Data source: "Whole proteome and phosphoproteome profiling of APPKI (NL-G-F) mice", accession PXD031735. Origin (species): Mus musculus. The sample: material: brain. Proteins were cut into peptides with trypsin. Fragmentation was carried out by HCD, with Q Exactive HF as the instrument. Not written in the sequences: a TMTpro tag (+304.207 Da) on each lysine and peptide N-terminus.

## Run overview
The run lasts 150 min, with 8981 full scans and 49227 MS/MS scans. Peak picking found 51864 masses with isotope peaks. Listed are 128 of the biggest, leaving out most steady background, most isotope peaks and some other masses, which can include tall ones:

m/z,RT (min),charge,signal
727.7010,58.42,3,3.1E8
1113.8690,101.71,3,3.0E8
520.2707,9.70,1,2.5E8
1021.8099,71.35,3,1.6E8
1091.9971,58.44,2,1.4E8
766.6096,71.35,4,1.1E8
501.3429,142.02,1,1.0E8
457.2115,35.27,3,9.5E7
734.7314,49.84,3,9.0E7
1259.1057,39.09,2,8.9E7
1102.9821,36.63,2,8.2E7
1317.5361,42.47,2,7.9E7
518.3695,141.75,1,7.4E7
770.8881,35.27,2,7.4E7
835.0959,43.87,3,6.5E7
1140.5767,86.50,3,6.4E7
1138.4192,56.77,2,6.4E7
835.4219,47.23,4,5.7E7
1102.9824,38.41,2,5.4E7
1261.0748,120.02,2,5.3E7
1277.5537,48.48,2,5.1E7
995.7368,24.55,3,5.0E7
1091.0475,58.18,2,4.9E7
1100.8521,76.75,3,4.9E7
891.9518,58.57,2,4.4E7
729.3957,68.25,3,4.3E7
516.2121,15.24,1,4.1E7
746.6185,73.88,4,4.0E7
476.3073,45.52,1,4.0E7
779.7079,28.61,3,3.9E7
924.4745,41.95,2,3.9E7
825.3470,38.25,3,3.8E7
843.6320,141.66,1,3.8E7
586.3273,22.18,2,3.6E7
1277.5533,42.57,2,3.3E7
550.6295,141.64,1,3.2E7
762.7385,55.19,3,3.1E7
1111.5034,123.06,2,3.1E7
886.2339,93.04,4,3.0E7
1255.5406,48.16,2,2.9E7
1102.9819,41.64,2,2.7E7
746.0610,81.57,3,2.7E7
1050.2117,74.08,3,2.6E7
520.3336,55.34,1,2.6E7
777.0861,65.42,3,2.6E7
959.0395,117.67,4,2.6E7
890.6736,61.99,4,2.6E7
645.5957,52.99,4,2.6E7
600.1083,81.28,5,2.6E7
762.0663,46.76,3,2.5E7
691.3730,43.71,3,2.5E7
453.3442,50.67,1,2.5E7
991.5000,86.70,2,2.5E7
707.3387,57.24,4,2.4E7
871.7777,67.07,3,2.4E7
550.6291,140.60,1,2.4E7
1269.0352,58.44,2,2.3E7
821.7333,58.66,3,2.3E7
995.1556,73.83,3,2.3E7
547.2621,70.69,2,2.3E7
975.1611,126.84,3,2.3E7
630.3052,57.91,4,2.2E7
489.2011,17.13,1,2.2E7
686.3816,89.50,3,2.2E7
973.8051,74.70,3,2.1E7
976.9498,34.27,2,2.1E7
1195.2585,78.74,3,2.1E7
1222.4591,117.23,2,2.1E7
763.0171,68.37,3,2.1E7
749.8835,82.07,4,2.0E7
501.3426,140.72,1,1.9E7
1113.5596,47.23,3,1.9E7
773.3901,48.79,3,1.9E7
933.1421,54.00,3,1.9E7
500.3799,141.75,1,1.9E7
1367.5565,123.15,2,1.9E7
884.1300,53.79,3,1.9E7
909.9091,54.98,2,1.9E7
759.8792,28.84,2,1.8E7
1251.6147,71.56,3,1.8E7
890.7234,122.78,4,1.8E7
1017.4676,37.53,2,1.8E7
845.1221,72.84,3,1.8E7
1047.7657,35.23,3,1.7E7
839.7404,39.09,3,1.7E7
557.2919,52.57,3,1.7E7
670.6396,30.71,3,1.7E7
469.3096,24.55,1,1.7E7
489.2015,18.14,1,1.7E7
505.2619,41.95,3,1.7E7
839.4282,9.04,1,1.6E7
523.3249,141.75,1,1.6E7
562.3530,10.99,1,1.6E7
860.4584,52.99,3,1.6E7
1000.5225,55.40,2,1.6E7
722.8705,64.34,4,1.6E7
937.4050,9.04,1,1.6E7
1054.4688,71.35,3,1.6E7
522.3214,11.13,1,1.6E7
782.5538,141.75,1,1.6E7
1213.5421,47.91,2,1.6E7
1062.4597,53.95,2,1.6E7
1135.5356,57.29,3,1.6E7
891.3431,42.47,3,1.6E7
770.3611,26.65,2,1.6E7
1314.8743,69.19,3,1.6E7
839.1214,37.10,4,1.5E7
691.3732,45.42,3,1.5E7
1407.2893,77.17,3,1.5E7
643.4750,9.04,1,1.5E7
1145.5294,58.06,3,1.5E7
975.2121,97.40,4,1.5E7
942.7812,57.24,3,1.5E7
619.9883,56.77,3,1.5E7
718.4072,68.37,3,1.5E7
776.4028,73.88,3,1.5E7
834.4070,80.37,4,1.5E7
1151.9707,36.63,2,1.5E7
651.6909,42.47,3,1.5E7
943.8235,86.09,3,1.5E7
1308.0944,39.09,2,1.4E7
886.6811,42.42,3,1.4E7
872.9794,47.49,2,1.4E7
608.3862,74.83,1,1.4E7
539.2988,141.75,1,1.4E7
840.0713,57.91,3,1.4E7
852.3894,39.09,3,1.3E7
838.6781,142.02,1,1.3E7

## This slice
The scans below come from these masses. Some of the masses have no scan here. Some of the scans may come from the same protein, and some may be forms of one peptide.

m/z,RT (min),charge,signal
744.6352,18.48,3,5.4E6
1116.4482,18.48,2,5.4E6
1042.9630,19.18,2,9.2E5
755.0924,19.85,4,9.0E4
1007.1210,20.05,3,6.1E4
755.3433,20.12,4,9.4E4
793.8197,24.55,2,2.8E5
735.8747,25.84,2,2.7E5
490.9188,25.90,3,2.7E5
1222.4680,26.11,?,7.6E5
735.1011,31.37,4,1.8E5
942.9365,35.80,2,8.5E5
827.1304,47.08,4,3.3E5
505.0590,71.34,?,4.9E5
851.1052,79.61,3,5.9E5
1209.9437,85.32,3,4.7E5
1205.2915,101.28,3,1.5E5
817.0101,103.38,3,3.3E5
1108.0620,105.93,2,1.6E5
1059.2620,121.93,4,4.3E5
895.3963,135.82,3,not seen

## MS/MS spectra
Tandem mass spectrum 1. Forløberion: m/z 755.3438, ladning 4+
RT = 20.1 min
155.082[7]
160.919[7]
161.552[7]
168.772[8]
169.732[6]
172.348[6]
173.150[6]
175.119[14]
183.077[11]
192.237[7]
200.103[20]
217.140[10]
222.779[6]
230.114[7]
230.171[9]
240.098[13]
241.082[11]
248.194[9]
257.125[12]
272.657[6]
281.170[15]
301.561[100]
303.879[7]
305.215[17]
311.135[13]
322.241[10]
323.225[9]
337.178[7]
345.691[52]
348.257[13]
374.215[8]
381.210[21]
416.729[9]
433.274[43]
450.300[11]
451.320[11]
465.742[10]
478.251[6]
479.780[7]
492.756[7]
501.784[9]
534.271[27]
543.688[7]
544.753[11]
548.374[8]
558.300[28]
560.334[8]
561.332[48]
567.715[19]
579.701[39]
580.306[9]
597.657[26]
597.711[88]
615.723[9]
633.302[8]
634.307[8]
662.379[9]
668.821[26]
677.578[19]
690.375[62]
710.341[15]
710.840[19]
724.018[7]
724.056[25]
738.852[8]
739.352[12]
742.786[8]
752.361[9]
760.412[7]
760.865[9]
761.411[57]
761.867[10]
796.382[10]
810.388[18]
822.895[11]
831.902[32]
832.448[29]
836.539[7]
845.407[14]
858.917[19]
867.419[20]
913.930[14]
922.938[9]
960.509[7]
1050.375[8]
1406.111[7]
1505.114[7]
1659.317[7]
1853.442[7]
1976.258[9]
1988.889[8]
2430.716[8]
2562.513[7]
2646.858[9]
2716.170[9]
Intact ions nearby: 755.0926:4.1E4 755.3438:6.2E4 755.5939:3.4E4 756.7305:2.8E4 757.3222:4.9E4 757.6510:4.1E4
What it could be:
  QQEAAQQAAATT[+79.9663]AS[+79.9663]EHSREPSAAGR at M+1 [65%]
  QQEAAQQAAAT[+79.9663]TAS[+79.9663]EHSREPSAAGR at M+1 [35%]
Too few site-determining ions to place the modification firmly.
Source protein: Sodium channel protein type 1 subunit alpha (Scn1a, A2APX8)
Peak assignments for the first candidate:
* 175.12 = y1+
* 200.10 = internal AAG
* 230.11 = internal SAA
* 305.22 = intact tag
* 374.22 = y4+
* 433.27 = b1+
* 465.74 = y9++
* 534.27 = y10++
* 558.30 = y6+
* 561.33 = b2+
* 633.30 = y12-H3PO4++
* 662.38 = a3+
* 668.82 = y13-H3PO4++
* 690.38 = b3+
* 761.41 = b4+
* 832.45 = b5+
* 960.51 = b6+

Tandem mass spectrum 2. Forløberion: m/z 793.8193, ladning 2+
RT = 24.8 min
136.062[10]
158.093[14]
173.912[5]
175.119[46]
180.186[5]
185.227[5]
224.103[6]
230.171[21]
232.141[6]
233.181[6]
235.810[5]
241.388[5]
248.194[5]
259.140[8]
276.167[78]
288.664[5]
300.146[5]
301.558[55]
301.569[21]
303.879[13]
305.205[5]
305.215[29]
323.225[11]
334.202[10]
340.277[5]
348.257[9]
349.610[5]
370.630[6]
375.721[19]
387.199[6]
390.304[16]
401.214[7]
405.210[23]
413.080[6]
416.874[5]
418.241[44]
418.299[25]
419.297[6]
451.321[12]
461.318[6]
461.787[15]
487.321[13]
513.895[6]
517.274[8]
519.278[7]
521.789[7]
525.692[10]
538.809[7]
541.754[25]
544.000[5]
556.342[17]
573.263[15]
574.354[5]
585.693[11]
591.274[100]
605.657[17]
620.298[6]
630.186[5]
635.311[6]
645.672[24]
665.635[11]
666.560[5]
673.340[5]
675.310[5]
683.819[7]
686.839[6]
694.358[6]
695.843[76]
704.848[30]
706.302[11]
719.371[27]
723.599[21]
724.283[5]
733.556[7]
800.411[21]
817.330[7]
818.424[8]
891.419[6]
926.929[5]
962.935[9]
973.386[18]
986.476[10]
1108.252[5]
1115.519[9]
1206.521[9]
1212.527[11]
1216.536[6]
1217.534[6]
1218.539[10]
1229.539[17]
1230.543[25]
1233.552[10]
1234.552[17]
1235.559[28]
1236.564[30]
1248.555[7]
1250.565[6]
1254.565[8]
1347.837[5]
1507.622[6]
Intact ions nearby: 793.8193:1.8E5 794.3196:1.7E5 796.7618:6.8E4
What it could be:
  IS[+79.9663]S[+79.9663]EDGEETR [99%]
Source protein: DENN domain-containing protein 1B (Dennd1b, Q3U1T9)
Peak assignments:
* 158.09 = y1-NH3+
* 175.12 = y1+
* 259.14 = y2-NH3+
* 276.17 = y2+
* 305.22 = intact tag
* 387.20 = y3-H2O+
* 390.30 = a1+
* 405.21 = y3+
* 418.30 = b1+
* 487.32 = b2-H3PO4+
* 573.26 = y5-H2O+
* 591.27 = y5+
* 706.30 = y6+
* 817.33 = y7-H2O+

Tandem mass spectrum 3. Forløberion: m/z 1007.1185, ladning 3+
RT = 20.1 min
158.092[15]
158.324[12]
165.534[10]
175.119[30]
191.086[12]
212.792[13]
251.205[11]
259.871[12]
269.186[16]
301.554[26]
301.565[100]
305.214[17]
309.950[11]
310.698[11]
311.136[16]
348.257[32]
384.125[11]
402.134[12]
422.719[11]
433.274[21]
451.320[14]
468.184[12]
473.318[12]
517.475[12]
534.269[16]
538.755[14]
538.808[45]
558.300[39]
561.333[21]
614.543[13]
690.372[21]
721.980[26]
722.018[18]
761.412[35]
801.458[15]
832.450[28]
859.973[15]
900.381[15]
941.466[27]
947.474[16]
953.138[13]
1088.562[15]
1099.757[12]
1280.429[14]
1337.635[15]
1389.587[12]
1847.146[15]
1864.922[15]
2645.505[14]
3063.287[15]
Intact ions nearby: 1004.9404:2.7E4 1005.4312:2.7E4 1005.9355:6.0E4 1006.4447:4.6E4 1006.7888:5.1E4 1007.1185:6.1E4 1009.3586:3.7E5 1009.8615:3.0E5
What it could be:
  QQEAAQQAAAT[+79.9663]TAS[+79.9663]EHSREPSAAGR at M+2 [30%]
  QQEAAQQAAAT[+79.9663]T[+79.9663]ASEHSREPSAAGR at M+2 [25%]
  QQEAAQQAAATT[+79.9663]AS[+79.9663]EHSREPSAAGR at M+2 [25%]
Too few site-determining ions to place the modification firmly.
Source protein: Sodium channel protein type 1 subunit alpha (Scn1a, A2APX8), if the peptide is right
Peak assignments for the first candidate:
* 158.09 = y1-NH3+
* 175.12 = y1+
* 305.21 = intact tag
* 433.27 = b1+
* 534.27 = y10++
* 558.30 = y6+
* 561.33 = b2+
* 690.37 = b3+
* 761.41 = b4+
* 832.45 = b5+
* 1088.56 = b7+

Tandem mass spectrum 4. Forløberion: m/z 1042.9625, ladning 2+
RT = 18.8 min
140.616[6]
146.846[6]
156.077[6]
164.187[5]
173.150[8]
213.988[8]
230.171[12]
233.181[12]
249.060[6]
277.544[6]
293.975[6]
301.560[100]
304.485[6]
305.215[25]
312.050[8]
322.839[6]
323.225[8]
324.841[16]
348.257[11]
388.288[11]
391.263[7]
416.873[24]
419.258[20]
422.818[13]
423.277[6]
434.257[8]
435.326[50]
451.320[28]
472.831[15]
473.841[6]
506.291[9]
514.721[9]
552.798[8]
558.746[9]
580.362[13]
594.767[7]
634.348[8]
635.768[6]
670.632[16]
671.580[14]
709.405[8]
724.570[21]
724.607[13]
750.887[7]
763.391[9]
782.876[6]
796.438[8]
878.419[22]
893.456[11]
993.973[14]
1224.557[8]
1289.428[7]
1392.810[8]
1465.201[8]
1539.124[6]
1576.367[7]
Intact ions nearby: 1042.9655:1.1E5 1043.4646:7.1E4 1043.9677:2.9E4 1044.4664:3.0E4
What it could be:
  NSQEDS[+79.9663]EDSEEK [90%]
  NSQEDSEDS[+79.9663]EEK [10%]
Too few site-determining ions to place the modification firmly.
Source protein: Nuclear ubiquitous casein and cyclin-dependent kinase substrate 1 (Nucks1, Q80XU3)
Peak assignments for the first candidate:
* 305.22 = intact tag
* 391.26 = a1+
* 419.26 = b1+
* 451.32 = y1+
* 506.29 = b2+
* 580.36 = y2+
* 634.35 = b3+
* 709.41 = y3+
* 763.39 = b4+
* 796.44 = y4+
* 878.42 = b5+
* 893.46 = y5-H2O+
* 993.97 = parent-H3PO4++
* 1224.56 = y8-H3PO4+

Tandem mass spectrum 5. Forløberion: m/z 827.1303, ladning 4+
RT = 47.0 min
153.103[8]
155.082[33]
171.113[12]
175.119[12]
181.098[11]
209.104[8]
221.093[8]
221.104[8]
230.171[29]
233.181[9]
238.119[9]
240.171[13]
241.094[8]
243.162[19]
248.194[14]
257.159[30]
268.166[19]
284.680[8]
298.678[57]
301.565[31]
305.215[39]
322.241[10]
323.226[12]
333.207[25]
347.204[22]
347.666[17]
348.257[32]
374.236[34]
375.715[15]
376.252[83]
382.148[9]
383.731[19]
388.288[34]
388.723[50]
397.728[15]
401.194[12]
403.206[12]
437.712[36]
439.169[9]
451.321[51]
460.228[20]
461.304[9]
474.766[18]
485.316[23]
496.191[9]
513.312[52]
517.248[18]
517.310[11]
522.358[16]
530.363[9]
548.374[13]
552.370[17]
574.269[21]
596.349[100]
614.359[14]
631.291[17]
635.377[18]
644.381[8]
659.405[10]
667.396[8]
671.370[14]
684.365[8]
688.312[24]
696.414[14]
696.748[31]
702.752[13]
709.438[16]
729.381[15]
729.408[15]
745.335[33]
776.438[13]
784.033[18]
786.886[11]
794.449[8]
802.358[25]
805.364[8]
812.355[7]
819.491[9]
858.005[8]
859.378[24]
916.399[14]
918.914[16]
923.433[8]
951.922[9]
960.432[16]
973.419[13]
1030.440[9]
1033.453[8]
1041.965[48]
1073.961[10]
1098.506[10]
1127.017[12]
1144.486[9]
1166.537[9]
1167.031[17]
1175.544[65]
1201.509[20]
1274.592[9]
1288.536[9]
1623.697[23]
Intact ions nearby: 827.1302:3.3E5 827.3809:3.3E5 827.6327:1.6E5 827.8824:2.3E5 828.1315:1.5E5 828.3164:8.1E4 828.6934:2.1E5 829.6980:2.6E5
What it could be:
  AHT[+79.9663]PTPGIYM[+15.9949]GRPTHSGGGGGGGGGGGGGGGGGGR [55%]
  AHTPT[+79.9663]PGIYM[+15.9949]GRPTHSGGGGGGGGGGGGGGGGGGR [40%]
Too few site-determining ions to place the modification firmly.
Source protein: a variant or close relative of Transformer-2 protein homolog alpha (Tra2a, Q6PFR5)
Peak assignments for the first candidate:
* 155.08 = internal PG
* 171.11 = internal GI
* 175.12 = y1+
* 257.16 = b2++
* 268.17 = internal PGI
* 298.68 = b3-H3PO4++
* 305.22 = intact tag
* 347.20 = b4-H3PO4++
* 347.67 = b3++
* 348.26 = a1+
* 376.25 = b1+
* 397.73 = b5-H3PO4++
* 403.21 = y5+
* 437.71 = b5-H2O++
* 460.23 = y6+
* 474.77 = b7-H3PO4++
* 485.32 = a2+
* 513.31 = b2+
* 517.25 = y7+
* 574.27 = y8+
* 596.35 = b3-H3PO4+
* 631.29 = y9+
* 688.31 = y10+
* 745.34 = y11+
* 794.45 = b5-H3PO4+
* 802.36 = y12+
* 805.36 = y30+++
* 812.36 = y23++
* 859.38 = y13+
* 916.40 = y14+
* 918.91 = y25++
* 973.42 = y15+
* 1030.44 = y16+
* 1041.97 = y27-CH4SO++
* 1073.96 = y27++
* 1144.49 = y18+
* 1201.51 = y19+
* 1288.54 = y20+
* 1623.70 = y23+

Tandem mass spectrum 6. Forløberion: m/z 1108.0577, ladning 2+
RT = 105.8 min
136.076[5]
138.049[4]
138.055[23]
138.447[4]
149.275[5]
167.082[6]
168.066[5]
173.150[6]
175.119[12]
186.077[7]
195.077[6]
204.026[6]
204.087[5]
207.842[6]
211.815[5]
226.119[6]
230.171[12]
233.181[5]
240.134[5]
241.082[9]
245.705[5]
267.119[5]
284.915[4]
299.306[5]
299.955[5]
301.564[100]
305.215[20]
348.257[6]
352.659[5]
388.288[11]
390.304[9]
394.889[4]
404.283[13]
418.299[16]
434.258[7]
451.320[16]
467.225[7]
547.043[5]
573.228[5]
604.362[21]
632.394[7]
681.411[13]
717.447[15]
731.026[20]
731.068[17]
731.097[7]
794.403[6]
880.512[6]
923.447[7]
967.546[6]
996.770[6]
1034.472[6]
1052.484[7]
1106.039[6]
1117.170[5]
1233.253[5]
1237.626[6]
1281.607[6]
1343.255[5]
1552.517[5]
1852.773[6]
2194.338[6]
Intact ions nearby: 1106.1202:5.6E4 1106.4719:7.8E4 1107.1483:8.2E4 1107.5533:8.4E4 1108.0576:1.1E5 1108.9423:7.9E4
What it could be:
  LGELYSVGES[+79.9663]DKET [85%]
Source protein: Cadherin-8 (Cdh8, P97291)
Peak assignments:
* 136.08 = Imm-Y
* 305.22 = intact tag
* 390.30 = a1+
* 418.30 = b1+
* 604.36 = b3+
* 681.41 = y3+
* 717.45 = b4+
* 880.51 = b5+
* 967.55 = b6+
* 1237.63 = y9-H3PO4+

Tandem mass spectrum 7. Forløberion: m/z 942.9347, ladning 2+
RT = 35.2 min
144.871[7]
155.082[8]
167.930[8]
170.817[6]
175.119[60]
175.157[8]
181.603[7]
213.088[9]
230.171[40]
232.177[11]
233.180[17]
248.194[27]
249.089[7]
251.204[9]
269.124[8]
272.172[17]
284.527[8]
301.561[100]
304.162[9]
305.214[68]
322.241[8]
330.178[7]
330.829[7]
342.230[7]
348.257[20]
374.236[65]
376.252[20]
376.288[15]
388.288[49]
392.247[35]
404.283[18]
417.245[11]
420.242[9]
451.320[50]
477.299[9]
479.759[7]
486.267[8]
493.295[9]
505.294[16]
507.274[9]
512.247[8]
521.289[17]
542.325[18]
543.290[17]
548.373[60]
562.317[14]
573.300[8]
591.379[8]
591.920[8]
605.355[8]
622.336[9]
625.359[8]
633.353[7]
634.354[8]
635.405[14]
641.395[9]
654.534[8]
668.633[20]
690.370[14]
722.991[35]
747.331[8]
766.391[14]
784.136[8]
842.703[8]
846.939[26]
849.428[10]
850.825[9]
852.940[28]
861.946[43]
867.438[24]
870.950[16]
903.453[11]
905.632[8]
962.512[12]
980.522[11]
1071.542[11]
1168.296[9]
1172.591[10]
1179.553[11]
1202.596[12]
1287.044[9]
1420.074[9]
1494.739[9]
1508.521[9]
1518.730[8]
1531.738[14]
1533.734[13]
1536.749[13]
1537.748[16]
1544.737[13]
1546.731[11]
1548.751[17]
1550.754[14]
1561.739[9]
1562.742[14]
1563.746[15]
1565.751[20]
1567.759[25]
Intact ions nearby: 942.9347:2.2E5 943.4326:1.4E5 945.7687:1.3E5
What it could be:
  SETGSTISM[+15.9949]SS[+79.9663]LER [75%]
  SETGSTISM[+15.9949]S[+79.9663]SLER [10%]
Too few site-determining ions to place the modification firmly.
Source protein: Adhesion G protein-coupled receptor B3 (Adgrb3, Q80ZF8)
Peak assignments for the first candidate:
* 175.12 = y1+
* 304.16 = y2+
* 305.21 = intact tag
* 392.25 = b1+
* 417.25 = y3+
* 486.27 = y4-H3PO4+
* 493.30 = a2+
* 521.29 = b2+
* 573.30 = y5-H3PO4+
* 622.34 = b3+
* 766.39 = b5+
* 849.43 = b6-H2O+
* 867.44 = b6+
* 962.51 = b7-H2O+
* 980.52 = b7+

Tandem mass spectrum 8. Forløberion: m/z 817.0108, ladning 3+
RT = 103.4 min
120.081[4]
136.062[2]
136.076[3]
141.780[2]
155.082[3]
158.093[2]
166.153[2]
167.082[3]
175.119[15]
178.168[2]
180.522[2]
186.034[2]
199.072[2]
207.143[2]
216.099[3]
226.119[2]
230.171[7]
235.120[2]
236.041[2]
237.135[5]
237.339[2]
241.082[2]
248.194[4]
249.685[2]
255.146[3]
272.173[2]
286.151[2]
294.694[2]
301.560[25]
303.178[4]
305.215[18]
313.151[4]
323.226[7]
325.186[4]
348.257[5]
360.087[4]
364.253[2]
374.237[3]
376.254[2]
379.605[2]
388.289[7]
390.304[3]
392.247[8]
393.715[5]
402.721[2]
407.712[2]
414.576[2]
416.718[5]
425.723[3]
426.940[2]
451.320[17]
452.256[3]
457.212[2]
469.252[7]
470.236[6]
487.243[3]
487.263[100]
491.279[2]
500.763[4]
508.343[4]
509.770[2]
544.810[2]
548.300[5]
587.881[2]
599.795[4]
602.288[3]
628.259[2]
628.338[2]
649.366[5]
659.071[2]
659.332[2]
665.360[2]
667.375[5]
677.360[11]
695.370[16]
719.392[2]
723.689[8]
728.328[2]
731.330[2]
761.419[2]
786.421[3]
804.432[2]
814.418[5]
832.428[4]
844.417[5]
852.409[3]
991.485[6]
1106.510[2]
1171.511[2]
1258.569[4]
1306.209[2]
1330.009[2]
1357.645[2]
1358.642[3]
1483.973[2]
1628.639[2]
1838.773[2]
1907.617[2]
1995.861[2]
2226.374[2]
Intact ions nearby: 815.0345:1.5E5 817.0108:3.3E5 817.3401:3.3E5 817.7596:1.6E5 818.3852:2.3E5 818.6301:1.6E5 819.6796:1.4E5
What it could be:
  SSS[+79.9663]FHVS[+79.9663]M[+15.9949]DFLEDPSQR [60%]
  SS[+79.9663]SFHVS[+79.9663]M[+15.9949]DFLEDPSQR [35%]
Too few site-determining ions to place the modification firmly.
Source protein: Sodium channel protein type 1 subunit alpha (Scn1a, A2APX8)
Peak assignments for the first candidate:
* 120.08 = Imm-F
* 158.09 = y1-NH3+
* 175.12 = y1+
* 216.10 = internal SQ
* 237.14 = internal HV
* 286.15 = y2-NH3+
* 303.18 = y2+
* 305.22 = intact tag
* 313.15 = internal PSQ
* 364.25 = a1+
* 392.25 = b1+
* 416.72 = b5-H3PO4++
* 469.25 = y4-H2O+
* 470.24 = y4-NH3+
* 487.24 = y8-H2O++
* 487.26 = y4+
* 548.30 = b3-H3PO4+
* 602.29 = y5+
* 695.37 = b4-H3PO4+
* 731.33 = y6+
* 832.43 = b5-H3PO4+
* 844.42 = y7+
* 991.49 = y8+
* 1106.51 = y9+

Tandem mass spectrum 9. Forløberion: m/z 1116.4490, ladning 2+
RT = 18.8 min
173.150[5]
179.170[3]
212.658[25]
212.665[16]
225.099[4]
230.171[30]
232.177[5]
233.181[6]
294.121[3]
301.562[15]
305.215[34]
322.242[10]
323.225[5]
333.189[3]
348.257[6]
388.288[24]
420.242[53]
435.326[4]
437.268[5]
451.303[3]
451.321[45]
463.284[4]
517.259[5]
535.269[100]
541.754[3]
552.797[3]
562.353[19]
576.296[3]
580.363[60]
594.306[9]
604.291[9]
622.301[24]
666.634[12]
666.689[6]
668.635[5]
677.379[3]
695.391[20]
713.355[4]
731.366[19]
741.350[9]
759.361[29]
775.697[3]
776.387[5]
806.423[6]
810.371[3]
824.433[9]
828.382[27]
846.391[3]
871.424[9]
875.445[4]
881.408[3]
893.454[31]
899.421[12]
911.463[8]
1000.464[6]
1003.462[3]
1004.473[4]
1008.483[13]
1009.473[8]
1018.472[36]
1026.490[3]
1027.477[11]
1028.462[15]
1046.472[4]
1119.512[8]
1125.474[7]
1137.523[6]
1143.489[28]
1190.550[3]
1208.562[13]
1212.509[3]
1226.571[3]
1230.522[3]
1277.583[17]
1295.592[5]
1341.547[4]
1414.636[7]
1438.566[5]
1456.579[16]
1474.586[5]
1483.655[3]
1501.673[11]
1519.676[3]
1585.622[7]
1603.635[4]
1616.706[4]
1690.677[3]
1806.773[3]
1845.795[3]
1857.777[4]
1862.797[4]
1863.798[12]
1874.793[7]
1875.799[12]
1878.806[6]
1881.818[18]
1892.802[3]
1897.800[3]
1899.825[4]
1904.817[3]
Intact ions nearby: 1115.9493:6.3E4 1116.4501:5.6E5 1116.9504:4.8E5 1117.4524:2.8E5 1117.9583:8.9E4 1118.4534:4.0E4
What it could be:
  DDSHS[+79.9663]AEDS[+79.9663]EDEK [98%]
Source protein: Nuclear ubiquitous casein and cyclin-dependent kinase substrate 1 (Nucks1, Q80XU3)
Peak assignments:
* 225.10 = internal SH
* 305.22 = intact tag
* 420.24 = b1+
* 451.32 = y1+
* 517.26 = b2-H2O+
* 535.27 = b2+
* 562.35 = y2-H2O+
* 580.36 = y2+
* 594.31 = a3+
* 604.29 = b3-H2O+
* 622.30 = b3+
* 677.38 = y3-H2O+
* 695.39 = y3+
* 731.37 = a4+
* 741.35 = b4-H2O+
* 759.36 = b4+
* 806.42 = y4-H2O+
* 824.43 = y4+
* 828.38 = b5-H3PO4+
* 893.45 = y5-H3PO4+
* 899.42 = b6-H3PO4+
* 1008.48 = y6-H3PO4+
* 1028.46 = b7-H3PO4+
* 1137.52 = y7-H3PO4+
* 1143.49 = b8-H3PO4+
* 1208.56 = y8-H3PO4+

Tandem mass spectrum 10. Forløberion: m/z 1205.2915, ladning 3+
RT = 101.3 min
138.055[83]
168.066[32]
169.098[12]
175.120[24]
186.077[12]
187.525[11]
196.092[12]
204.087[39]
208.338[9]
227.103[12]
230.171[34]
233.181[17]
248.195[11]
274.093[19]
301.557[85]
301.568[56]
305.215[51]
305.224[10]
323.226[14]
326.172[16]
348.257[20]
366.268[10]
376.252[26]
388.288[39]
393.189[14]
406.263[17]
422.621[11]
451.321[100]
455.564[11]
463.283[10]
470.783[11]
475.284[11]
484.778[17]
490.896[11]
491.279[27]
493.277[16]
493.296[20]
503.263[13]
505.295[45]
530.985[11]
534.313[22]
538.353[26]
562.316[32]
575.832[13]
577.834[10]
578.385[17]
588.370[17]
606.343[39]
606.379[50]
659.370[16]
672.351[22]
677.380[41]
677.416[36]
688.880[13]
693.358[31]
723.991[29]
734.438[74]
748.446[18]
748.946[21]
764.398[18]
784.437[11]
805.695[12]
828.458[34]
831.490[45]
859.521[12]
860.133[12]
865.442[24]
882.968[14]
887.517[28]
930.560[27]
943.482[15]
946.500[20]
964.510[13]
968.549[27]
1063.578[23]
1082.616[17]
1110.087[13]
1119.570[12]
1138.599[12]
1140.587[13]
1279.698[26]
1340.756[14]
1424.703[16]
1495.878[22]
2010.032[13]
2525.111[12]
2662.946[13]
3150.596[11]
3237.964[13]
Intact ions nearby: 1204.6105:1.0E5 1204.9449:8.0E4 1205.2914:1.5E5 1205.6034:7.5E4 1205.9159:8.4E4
What it could be:
  GEAMATVVKPEES[+79.9663]PAEVTS[+79.9663]PVGPEK at M+2 [65%]
  GEAMATVVKPEESPAEVT[+79.9663]S[+79.9663]PVGPEK at M+2 [15%]
  GEAMATVVKPEES[+79.9663]PAEVT[+79.9663]SPVGPEK at M+2 [10%]
Too few site-determining ions to place the modification firmly.
Source protein: SR-related and CTD-associated factor 4 (Scaf4, Q7TSH6)
Peak assignments for the first candidate:
* 305.22 = intact tag
* 451.32 = y1+
* 463.28 = a2+
* 491.28 = b2+
* 562.32 = b3+
* 677.42 = y3+
* 693.36 = b4+
* 734.44 = y4+
* 748.45 = b9++
* 748.95 = b9++ isotope
* 764.40 = b5+
* 865.44 = b6+
* 930.56 = y6+
* 946.50 = b7-H2O+
* 964.51 = b7+
* 1063.58 = b8+
* 1495.88 = b9+

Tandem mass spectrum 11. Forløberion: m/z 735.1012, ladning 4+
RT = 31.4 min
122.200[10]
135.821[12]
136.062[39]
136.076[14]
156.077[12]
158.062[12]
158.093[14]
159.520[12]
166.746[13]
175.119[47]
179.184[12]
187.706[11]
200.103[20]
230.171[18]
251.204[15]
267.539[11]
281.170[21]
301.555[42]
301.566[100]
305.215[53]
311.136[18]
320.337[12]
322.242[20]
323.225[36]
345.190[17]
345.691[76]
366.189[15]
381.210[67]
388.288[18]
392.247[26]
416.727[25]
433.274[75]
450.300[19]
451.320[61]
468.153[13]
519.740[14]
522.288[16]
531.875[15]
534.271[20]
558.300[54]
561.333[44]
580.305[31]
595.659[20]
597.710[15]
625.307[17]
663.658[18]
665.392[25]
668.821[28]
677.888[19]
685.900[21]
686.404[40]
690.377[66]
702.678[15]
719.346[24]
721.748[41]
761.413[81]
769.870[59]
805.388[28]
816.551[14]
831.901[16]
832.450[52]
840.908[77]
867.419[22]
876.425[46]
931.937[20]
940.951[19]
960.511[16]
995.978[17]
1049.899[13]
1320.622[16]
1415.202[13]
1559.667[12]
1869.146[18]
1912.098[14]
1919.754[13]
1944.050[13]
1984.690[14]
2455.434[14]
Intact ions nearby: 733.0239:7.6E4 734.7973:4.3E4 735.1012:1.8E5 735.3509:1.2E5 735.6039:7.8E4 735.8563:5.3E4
What it could be:
  QQEAAQQAAATTAS[+79.9663]EHSREPSAAGR [85%]
  QQEAAQQAAATT[+79.9663]ASEHSREPSAAGR [5%]
  QQEAAQQAAATTASEHS[+79.9663]REPSAAGR [5%]
Too few site-determining ions to place the modification firmly.
Source protein: Sodium channel protein type 1 subunit alpha (Scn1a, A2APX8)
Peak assignments for the first candidate:
* 158.09 = y1-NH3+
* 175.12 = y1+
* 200.10 = internal AAG
* 305.22 = intact tag
* 433.27 = b1+
* 534.27 = y10++
* 558.30 = y6+
* 561.33 = b2+
* 668.82 = y13-H3PO4++
* 690.38 = b3+
* 719.35 = y14-H3PO4++
* 761.41 = b4+
* 769.87 = y15-H3PO4++
* 805.39 = y16-H3PO4++
* 832.45 = b5+
* 840.91 = y17-H3PO4++
* 876.43 = y18-H3PO4++
* 960.51 = b6+

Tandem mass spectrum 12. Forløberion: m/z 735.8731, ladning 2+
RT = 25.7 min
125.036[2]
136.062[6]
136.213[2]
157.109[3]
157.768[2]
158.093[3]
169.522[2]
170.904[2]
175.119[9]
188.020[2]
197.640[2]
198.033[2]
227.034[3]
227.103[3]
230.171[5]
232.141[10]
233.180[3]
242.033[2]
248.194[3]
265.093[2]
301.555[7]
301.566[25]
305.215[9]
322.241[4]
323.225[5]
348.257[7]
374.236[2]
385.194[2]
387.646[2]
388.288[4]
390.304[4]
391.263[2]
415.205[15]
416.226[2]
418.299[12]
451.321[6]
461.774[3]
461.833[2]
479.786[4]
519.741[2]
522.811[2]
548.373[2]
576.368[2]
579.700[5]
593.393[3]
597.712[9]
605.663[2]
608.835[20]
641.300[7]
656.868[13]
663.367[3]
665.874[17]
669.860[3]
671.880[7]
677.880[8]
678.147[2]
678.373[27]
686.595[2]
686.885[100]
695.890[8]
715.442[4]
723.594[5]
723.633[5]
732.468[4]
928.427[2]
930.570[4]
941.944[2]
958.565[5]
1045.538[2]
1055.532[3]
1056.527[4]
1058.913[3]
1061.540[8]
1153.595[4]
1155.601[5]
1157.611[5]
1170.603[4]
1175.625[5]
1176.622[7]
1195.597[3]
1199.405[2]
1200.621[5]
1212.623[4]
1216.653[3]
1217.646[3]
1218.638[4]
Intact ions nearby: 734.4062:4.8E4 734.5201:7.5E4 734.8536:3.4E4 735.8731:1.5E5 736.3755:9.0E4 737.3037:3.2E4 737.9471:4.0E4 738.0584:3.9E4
What it could be:
  LSARPEGGS[+79.9663]GR [99%]
Source protein: F-box only protein 41 (Fbxo41, Q6NS60)
Peak assignments:
* 157.11 = y1-H2O+
* 158.09 = y1-NH3+
* 175.12 = y1+
* 232.14 = y2+
* 305.22 = intact tag
* 390.30 = a1+
* 415.21 = y5-H3PO4+
* 418.30 = b1+
* 479.79 = b6++
* 548.37 = a3+
* 576.37 = b3+
* 641.30 = y7-H3PO4+
* 686.89 = parent-H3PO4++
* 715.44 = b4-NH3+
* 732.47 = b4+
* 930.57 = a6+
* 958.57 = b6+

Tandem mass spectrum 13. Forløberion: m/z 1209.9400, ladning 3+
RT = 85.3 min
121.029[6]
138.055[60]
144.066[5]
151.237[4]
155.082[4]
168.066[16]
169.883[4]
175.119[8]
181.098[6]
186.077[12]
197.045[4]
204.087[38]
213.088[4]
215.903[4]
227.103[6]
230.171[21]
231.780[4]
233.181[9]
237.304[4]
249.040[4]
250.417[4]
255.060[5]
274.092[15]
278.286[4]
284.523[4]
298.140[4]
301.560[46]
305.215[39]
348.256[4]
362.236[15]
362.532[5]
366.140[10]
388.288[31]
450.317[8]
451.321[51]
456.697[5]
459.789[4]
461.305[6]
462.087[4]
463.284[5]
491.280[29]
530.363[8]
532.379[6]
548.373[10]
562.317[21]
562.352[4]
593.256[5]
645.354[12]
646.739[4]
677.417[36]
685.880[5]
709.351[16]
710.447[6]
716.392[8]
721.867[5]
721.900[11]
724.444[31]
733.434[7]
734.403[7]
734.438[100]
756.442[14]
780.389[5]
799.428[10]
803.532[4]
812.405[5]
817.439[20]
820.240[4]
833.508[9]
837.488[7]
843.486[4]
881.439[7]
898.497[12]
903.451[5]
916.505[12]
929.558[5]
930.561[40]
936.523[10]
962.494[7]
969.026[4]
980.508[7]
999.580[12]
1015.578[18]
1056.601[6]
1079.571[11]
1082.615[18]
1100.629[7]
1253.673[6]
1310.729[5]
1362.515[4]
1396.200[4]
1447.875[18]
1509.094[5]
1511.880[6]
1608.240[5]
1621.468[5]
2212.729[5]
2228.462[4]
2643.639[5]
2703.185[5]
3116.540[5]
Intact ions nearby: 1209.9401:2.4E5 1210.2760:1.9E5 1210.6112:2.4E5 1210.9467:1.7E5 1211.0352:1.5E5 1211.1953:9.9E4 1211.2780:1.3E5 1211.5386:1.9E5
What it could be:
  GEAM[+15.9949]ATVVKPEES[+79.9663]PAEVTS[+79.9663]PVGPEK [95%]
Source protein: SR-related and CTD-associated factor 4 (Scaf4, Q7TSH6)
Peak assignments:
* 298.14 = internal PAE
* 305.22 = intact tag
* 362.24 = b1+
* 451.32 = y1+
* 463.28 = a2+
* 491.28 = b2+
* 562.32 = b3+
* 562.35 = y2-H2O+
* 645.35 = b4-CH4SO+
* 677.42 = y3+
* 709.35 = b4+
* 716.39 = b5-CH4SO+
* 734.44 = y4+
* 756.44 = b9++
* 780.39 = b5+
* 817.44 = b6-CH4SO+
* 833.51 = y5+
* 881.44 = b6+
* 916.51 = b7-CH4SO+
* 930.56 = y6+
* 962.49 = b7-H2O+
* 980.51 = b7+
* 999.58 = y7-H3PO4+
* 1015.58 = b8-CH4SO+
* 1079.57 = b8+
* 1100.63 = y8-H3PO4+
* 1447.88 = b9-CH4SO+
* 1511.88 = b9+

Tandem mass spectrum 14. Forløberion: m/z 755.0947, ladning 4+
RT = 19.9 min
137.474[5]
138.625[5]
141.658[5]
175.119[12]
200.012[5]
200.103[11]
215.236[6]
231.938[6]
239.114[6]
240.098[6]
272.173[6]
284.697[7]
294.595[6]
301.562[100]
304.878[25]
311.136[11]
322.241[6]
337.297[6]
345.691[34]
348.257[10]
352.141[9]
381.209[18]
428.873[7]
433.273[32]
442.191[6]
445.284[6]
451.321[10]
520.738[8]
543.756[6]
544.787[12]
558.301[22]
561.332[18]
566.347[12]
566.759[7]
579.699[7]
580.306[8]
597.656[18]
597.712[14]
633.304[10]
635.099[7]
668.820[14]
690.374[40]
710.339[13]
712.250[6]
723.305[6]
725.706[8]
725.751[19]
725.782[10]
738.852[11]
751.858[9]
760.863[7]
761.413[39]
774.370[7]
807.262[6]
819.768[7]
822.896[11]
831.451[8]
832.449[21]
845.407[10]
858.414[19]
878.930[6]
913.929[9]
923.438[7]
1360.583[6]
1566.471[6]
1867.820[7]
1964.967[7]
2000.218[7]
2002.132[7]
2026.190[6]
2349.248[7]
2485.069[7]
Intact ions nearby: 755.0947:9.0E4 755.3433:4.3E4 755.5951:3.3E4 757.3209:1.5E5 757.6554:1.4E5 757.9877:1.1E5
What it could be:
  QQEAAQQAAATT[+79.9663]AS[+79.9663]EHSREPSAAGR [40%]
  QQEAAQQAAAT[+79.9663]TAS[+79.9663]EHSREPSAAGR [20%]
  QQEAAQQAAATT[+79.9663]ASEHS[+79.9663]REPSAAGR [15%]
  QQEAAQQAAAT[+79.9663]TASEHS[+79.9663]REPSAAGR [10%]
Too few site-determining ions to place the modification firmly.
Source protein: Sodium channel protein type 1 subunit alpha (Scn1a, A2APX8)
Peak assignments for the first candidate:
* 175.12 = y1+
* 200.10 = internal AAG
* 433.27 = b1+
* 558.30 = y6+
* 561.33 = b2+
* 633.30 = y12-H3PO4++
* 668.82 = y13-H3PO4++
* 690.37 = b3+
* 761.41 = b4+
* 832.45 = b5+

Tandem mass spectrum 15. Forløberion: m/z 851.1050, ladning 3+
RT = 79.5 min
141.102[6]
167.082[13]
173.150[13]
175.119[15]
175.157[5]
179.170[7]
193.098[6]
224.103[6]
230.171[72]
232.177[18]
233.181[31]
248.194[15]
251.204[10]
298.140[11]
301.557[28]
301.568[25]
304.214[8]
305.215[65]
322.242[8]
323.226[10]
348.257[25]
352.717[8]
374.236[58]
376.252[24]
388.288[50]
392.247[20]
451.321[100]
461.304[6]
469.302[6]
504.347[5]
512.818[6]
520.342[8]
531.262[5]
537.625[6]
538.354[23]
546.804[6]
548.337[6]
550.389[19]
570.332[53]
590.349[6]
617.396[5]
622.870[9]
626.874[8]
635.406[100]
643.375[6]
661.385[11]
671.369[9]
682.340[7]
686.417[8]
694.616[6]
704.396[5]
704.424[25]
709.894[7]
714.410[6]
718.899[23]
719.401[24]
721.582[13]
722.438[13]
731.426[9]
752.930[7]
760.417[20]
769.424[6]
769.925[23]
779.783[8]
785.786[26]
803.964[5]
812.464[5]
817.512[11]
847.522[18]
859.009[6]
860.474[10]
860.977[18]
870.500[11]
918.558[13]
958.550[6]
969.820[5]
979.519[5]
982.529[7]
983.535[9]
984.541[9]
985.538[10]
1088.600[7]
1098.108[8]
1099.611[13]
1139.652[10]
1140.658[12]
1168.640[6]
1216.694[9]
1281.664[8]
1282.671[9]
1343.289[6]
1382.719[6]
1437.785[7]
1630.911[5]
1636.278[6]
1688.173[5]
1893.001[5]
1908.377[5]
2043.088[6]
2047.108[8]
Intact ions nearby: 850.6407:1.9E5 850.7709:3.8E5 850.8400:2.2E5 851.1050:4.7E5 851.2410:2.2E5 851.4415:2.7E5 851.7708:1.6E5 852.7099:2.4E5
What it could be:
  AKESDLS[+79.9663]DTLS[+79.9663]PSK at M+1 [98%]
Source protein: Sarcolemmal membrane-associated protein (Slmap, Q3URD3)
Peak assignments:
* 305.22 = intact tag
* 348.26 = a1+
* 352.72 = y4-H3PO4++
* 376.25 = b1+
* 451.32 = y1+
* 469.30 = b3++
* 512.82 = b4++
* 520.34 = y2-H2O+
* 538.35 = y2+
* 570.33 = b5++
* 617.40 = y3-H2O+
* 626.87 = b6++
* 635.41 = y3+
* 661.39 = b7-H3PO4++
* 704.42 = y4-H3PO4+
* 718.90 = b8-H3PO4++
* 719.40 = b8-H3PO4++ isotope
* 769.42 = b9-H3PO4++
* 769.93 = b9-H3PO4++ isotope
* 817.51 = y5-H3PO4+
* 918.56 = y6-H3PO4+
* 1139.65 = b5+
* 1140.66 = b5+ isotope

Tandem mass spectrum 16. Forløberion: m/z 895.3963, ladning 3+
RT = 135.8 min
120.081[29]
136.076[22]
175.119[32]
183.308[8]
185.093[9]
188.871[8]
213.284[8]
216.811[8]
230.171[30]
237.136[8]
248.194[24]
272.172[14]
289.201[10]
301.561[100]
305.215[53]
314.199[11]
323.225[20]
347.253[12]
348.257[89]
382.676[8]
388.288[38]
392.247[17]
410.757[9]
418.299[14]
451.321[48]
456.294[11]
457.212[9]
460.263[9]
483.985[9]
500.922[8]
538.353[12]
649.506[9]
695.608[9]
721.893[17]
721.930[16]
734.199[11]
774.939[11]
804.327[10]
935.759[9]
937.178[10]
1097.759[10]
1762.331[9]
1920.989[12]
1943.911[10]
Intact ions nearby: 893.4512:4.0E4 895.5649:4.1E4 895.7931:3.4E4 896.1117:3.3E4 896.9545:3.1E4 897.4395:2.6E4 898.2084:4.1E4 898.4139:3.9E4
What it could be: unknown

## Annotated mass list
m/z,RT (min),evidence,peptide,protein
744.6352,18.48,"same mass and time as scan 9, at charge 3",DDSHS[+79.9663]AEDS[+79.9663]EDEK,Nucks1
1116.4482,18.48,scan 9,DDSHS[+79.9663]AEDS[+79.9663]EDEK,Nucks1
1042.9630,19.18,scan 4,NSQEDS[+79.9663]EDSEEK (site uncertain),Nucks1
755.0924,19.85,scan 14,QQEAAQQAAATT[+79.9663]AS[+79.9663]EHSREPSAAGR (site uncertain),Scn1a
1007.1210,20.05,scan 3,QQEAAQQAAAT[+79.9663]TAS[+79.9663]EHSREPSAAGR at M+2 (only a guess),"Scn1a, if the peptide is right"
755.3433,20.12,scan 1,QQEAAQQAAATT[+79.9663]AS[+79.9663]EHSREPSAAGR at M+1 (site uncertain),Scn1a
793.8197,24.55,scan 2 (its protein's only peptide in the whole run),IS[+79.9663]S[+79.9663]EDGEETR,Dennd1b (rests on one peptide)
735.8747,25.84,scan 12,LSARPEGGS[+79.9663]GR,Fbxo41
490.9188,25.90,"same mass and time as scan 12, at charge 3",LSARPEGGS[+79.9663]GR,Fbxo41
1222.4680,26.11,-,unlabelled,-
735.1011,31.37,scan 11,QQEAAQQAAATTAS[+79.9663]EHSREPSAAGR (site uncertain),Scn1a
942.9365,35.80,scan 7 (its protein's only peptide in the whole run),SETGSTISM[+15.9949]SS[+79.9663]LER (site uncertain),Adgrb3 (rests on one peptide)
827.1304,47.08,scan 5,AHT[+79.9663]PTPGIYM[+15.9949]GRPTHSGGGGGGGGGGGGGGGGGGR (site uncertain),a variant or close relative of Tra2a
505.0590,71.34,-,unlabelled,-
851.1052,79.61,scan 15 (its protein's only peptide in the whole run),AKESDLS[+79.9663]DTLS[+79.9663]PSK at M+1,Slmap (rests on one peptide)
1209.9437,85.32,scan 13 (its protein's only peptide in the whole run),GEAM[+15.9949]ATVVKPEES[+79.9663]PAEVTS[+79.9663]PVGPEK,Scaf4 (rests on one peptide)
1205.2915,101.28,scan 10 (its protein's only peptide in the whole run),GEAMATVVKPEES[+79.9663]PAEVTS[+79.9663]PVGPEK at M+2 (site uncertain),Scaf4 (rests on one peptide)
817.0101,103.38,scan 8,SSS[+79.9663]FHVS[+79.9663]M[+15.9949]DFLEDPSQR (site uncertain),Scn1a
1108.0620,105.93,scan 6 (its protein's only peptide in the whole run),LGELYSVGES[+79.9663]DKET,Cdh8 (rests on one peptide)
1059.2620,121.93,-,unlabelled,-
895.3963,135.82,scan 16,unlabelled,-

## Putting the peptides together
- Scans 1, 8, 11 and 14: 2 peptides of Sodium channel protein type 1 subunit alpha (Scn1a, A2APX8). These scans cover residues 454-478 and 694-710 of its 2009 residues. Scan 3 may belong here too.
- Scans 4 and 9: 2 peptides of Nuclear ubiquitous casein and cyclin-dependent kinase substrate 1 (Nucks1, Q80XU3). These scans cover residues 53-64 and 71-83 of its 234 residues.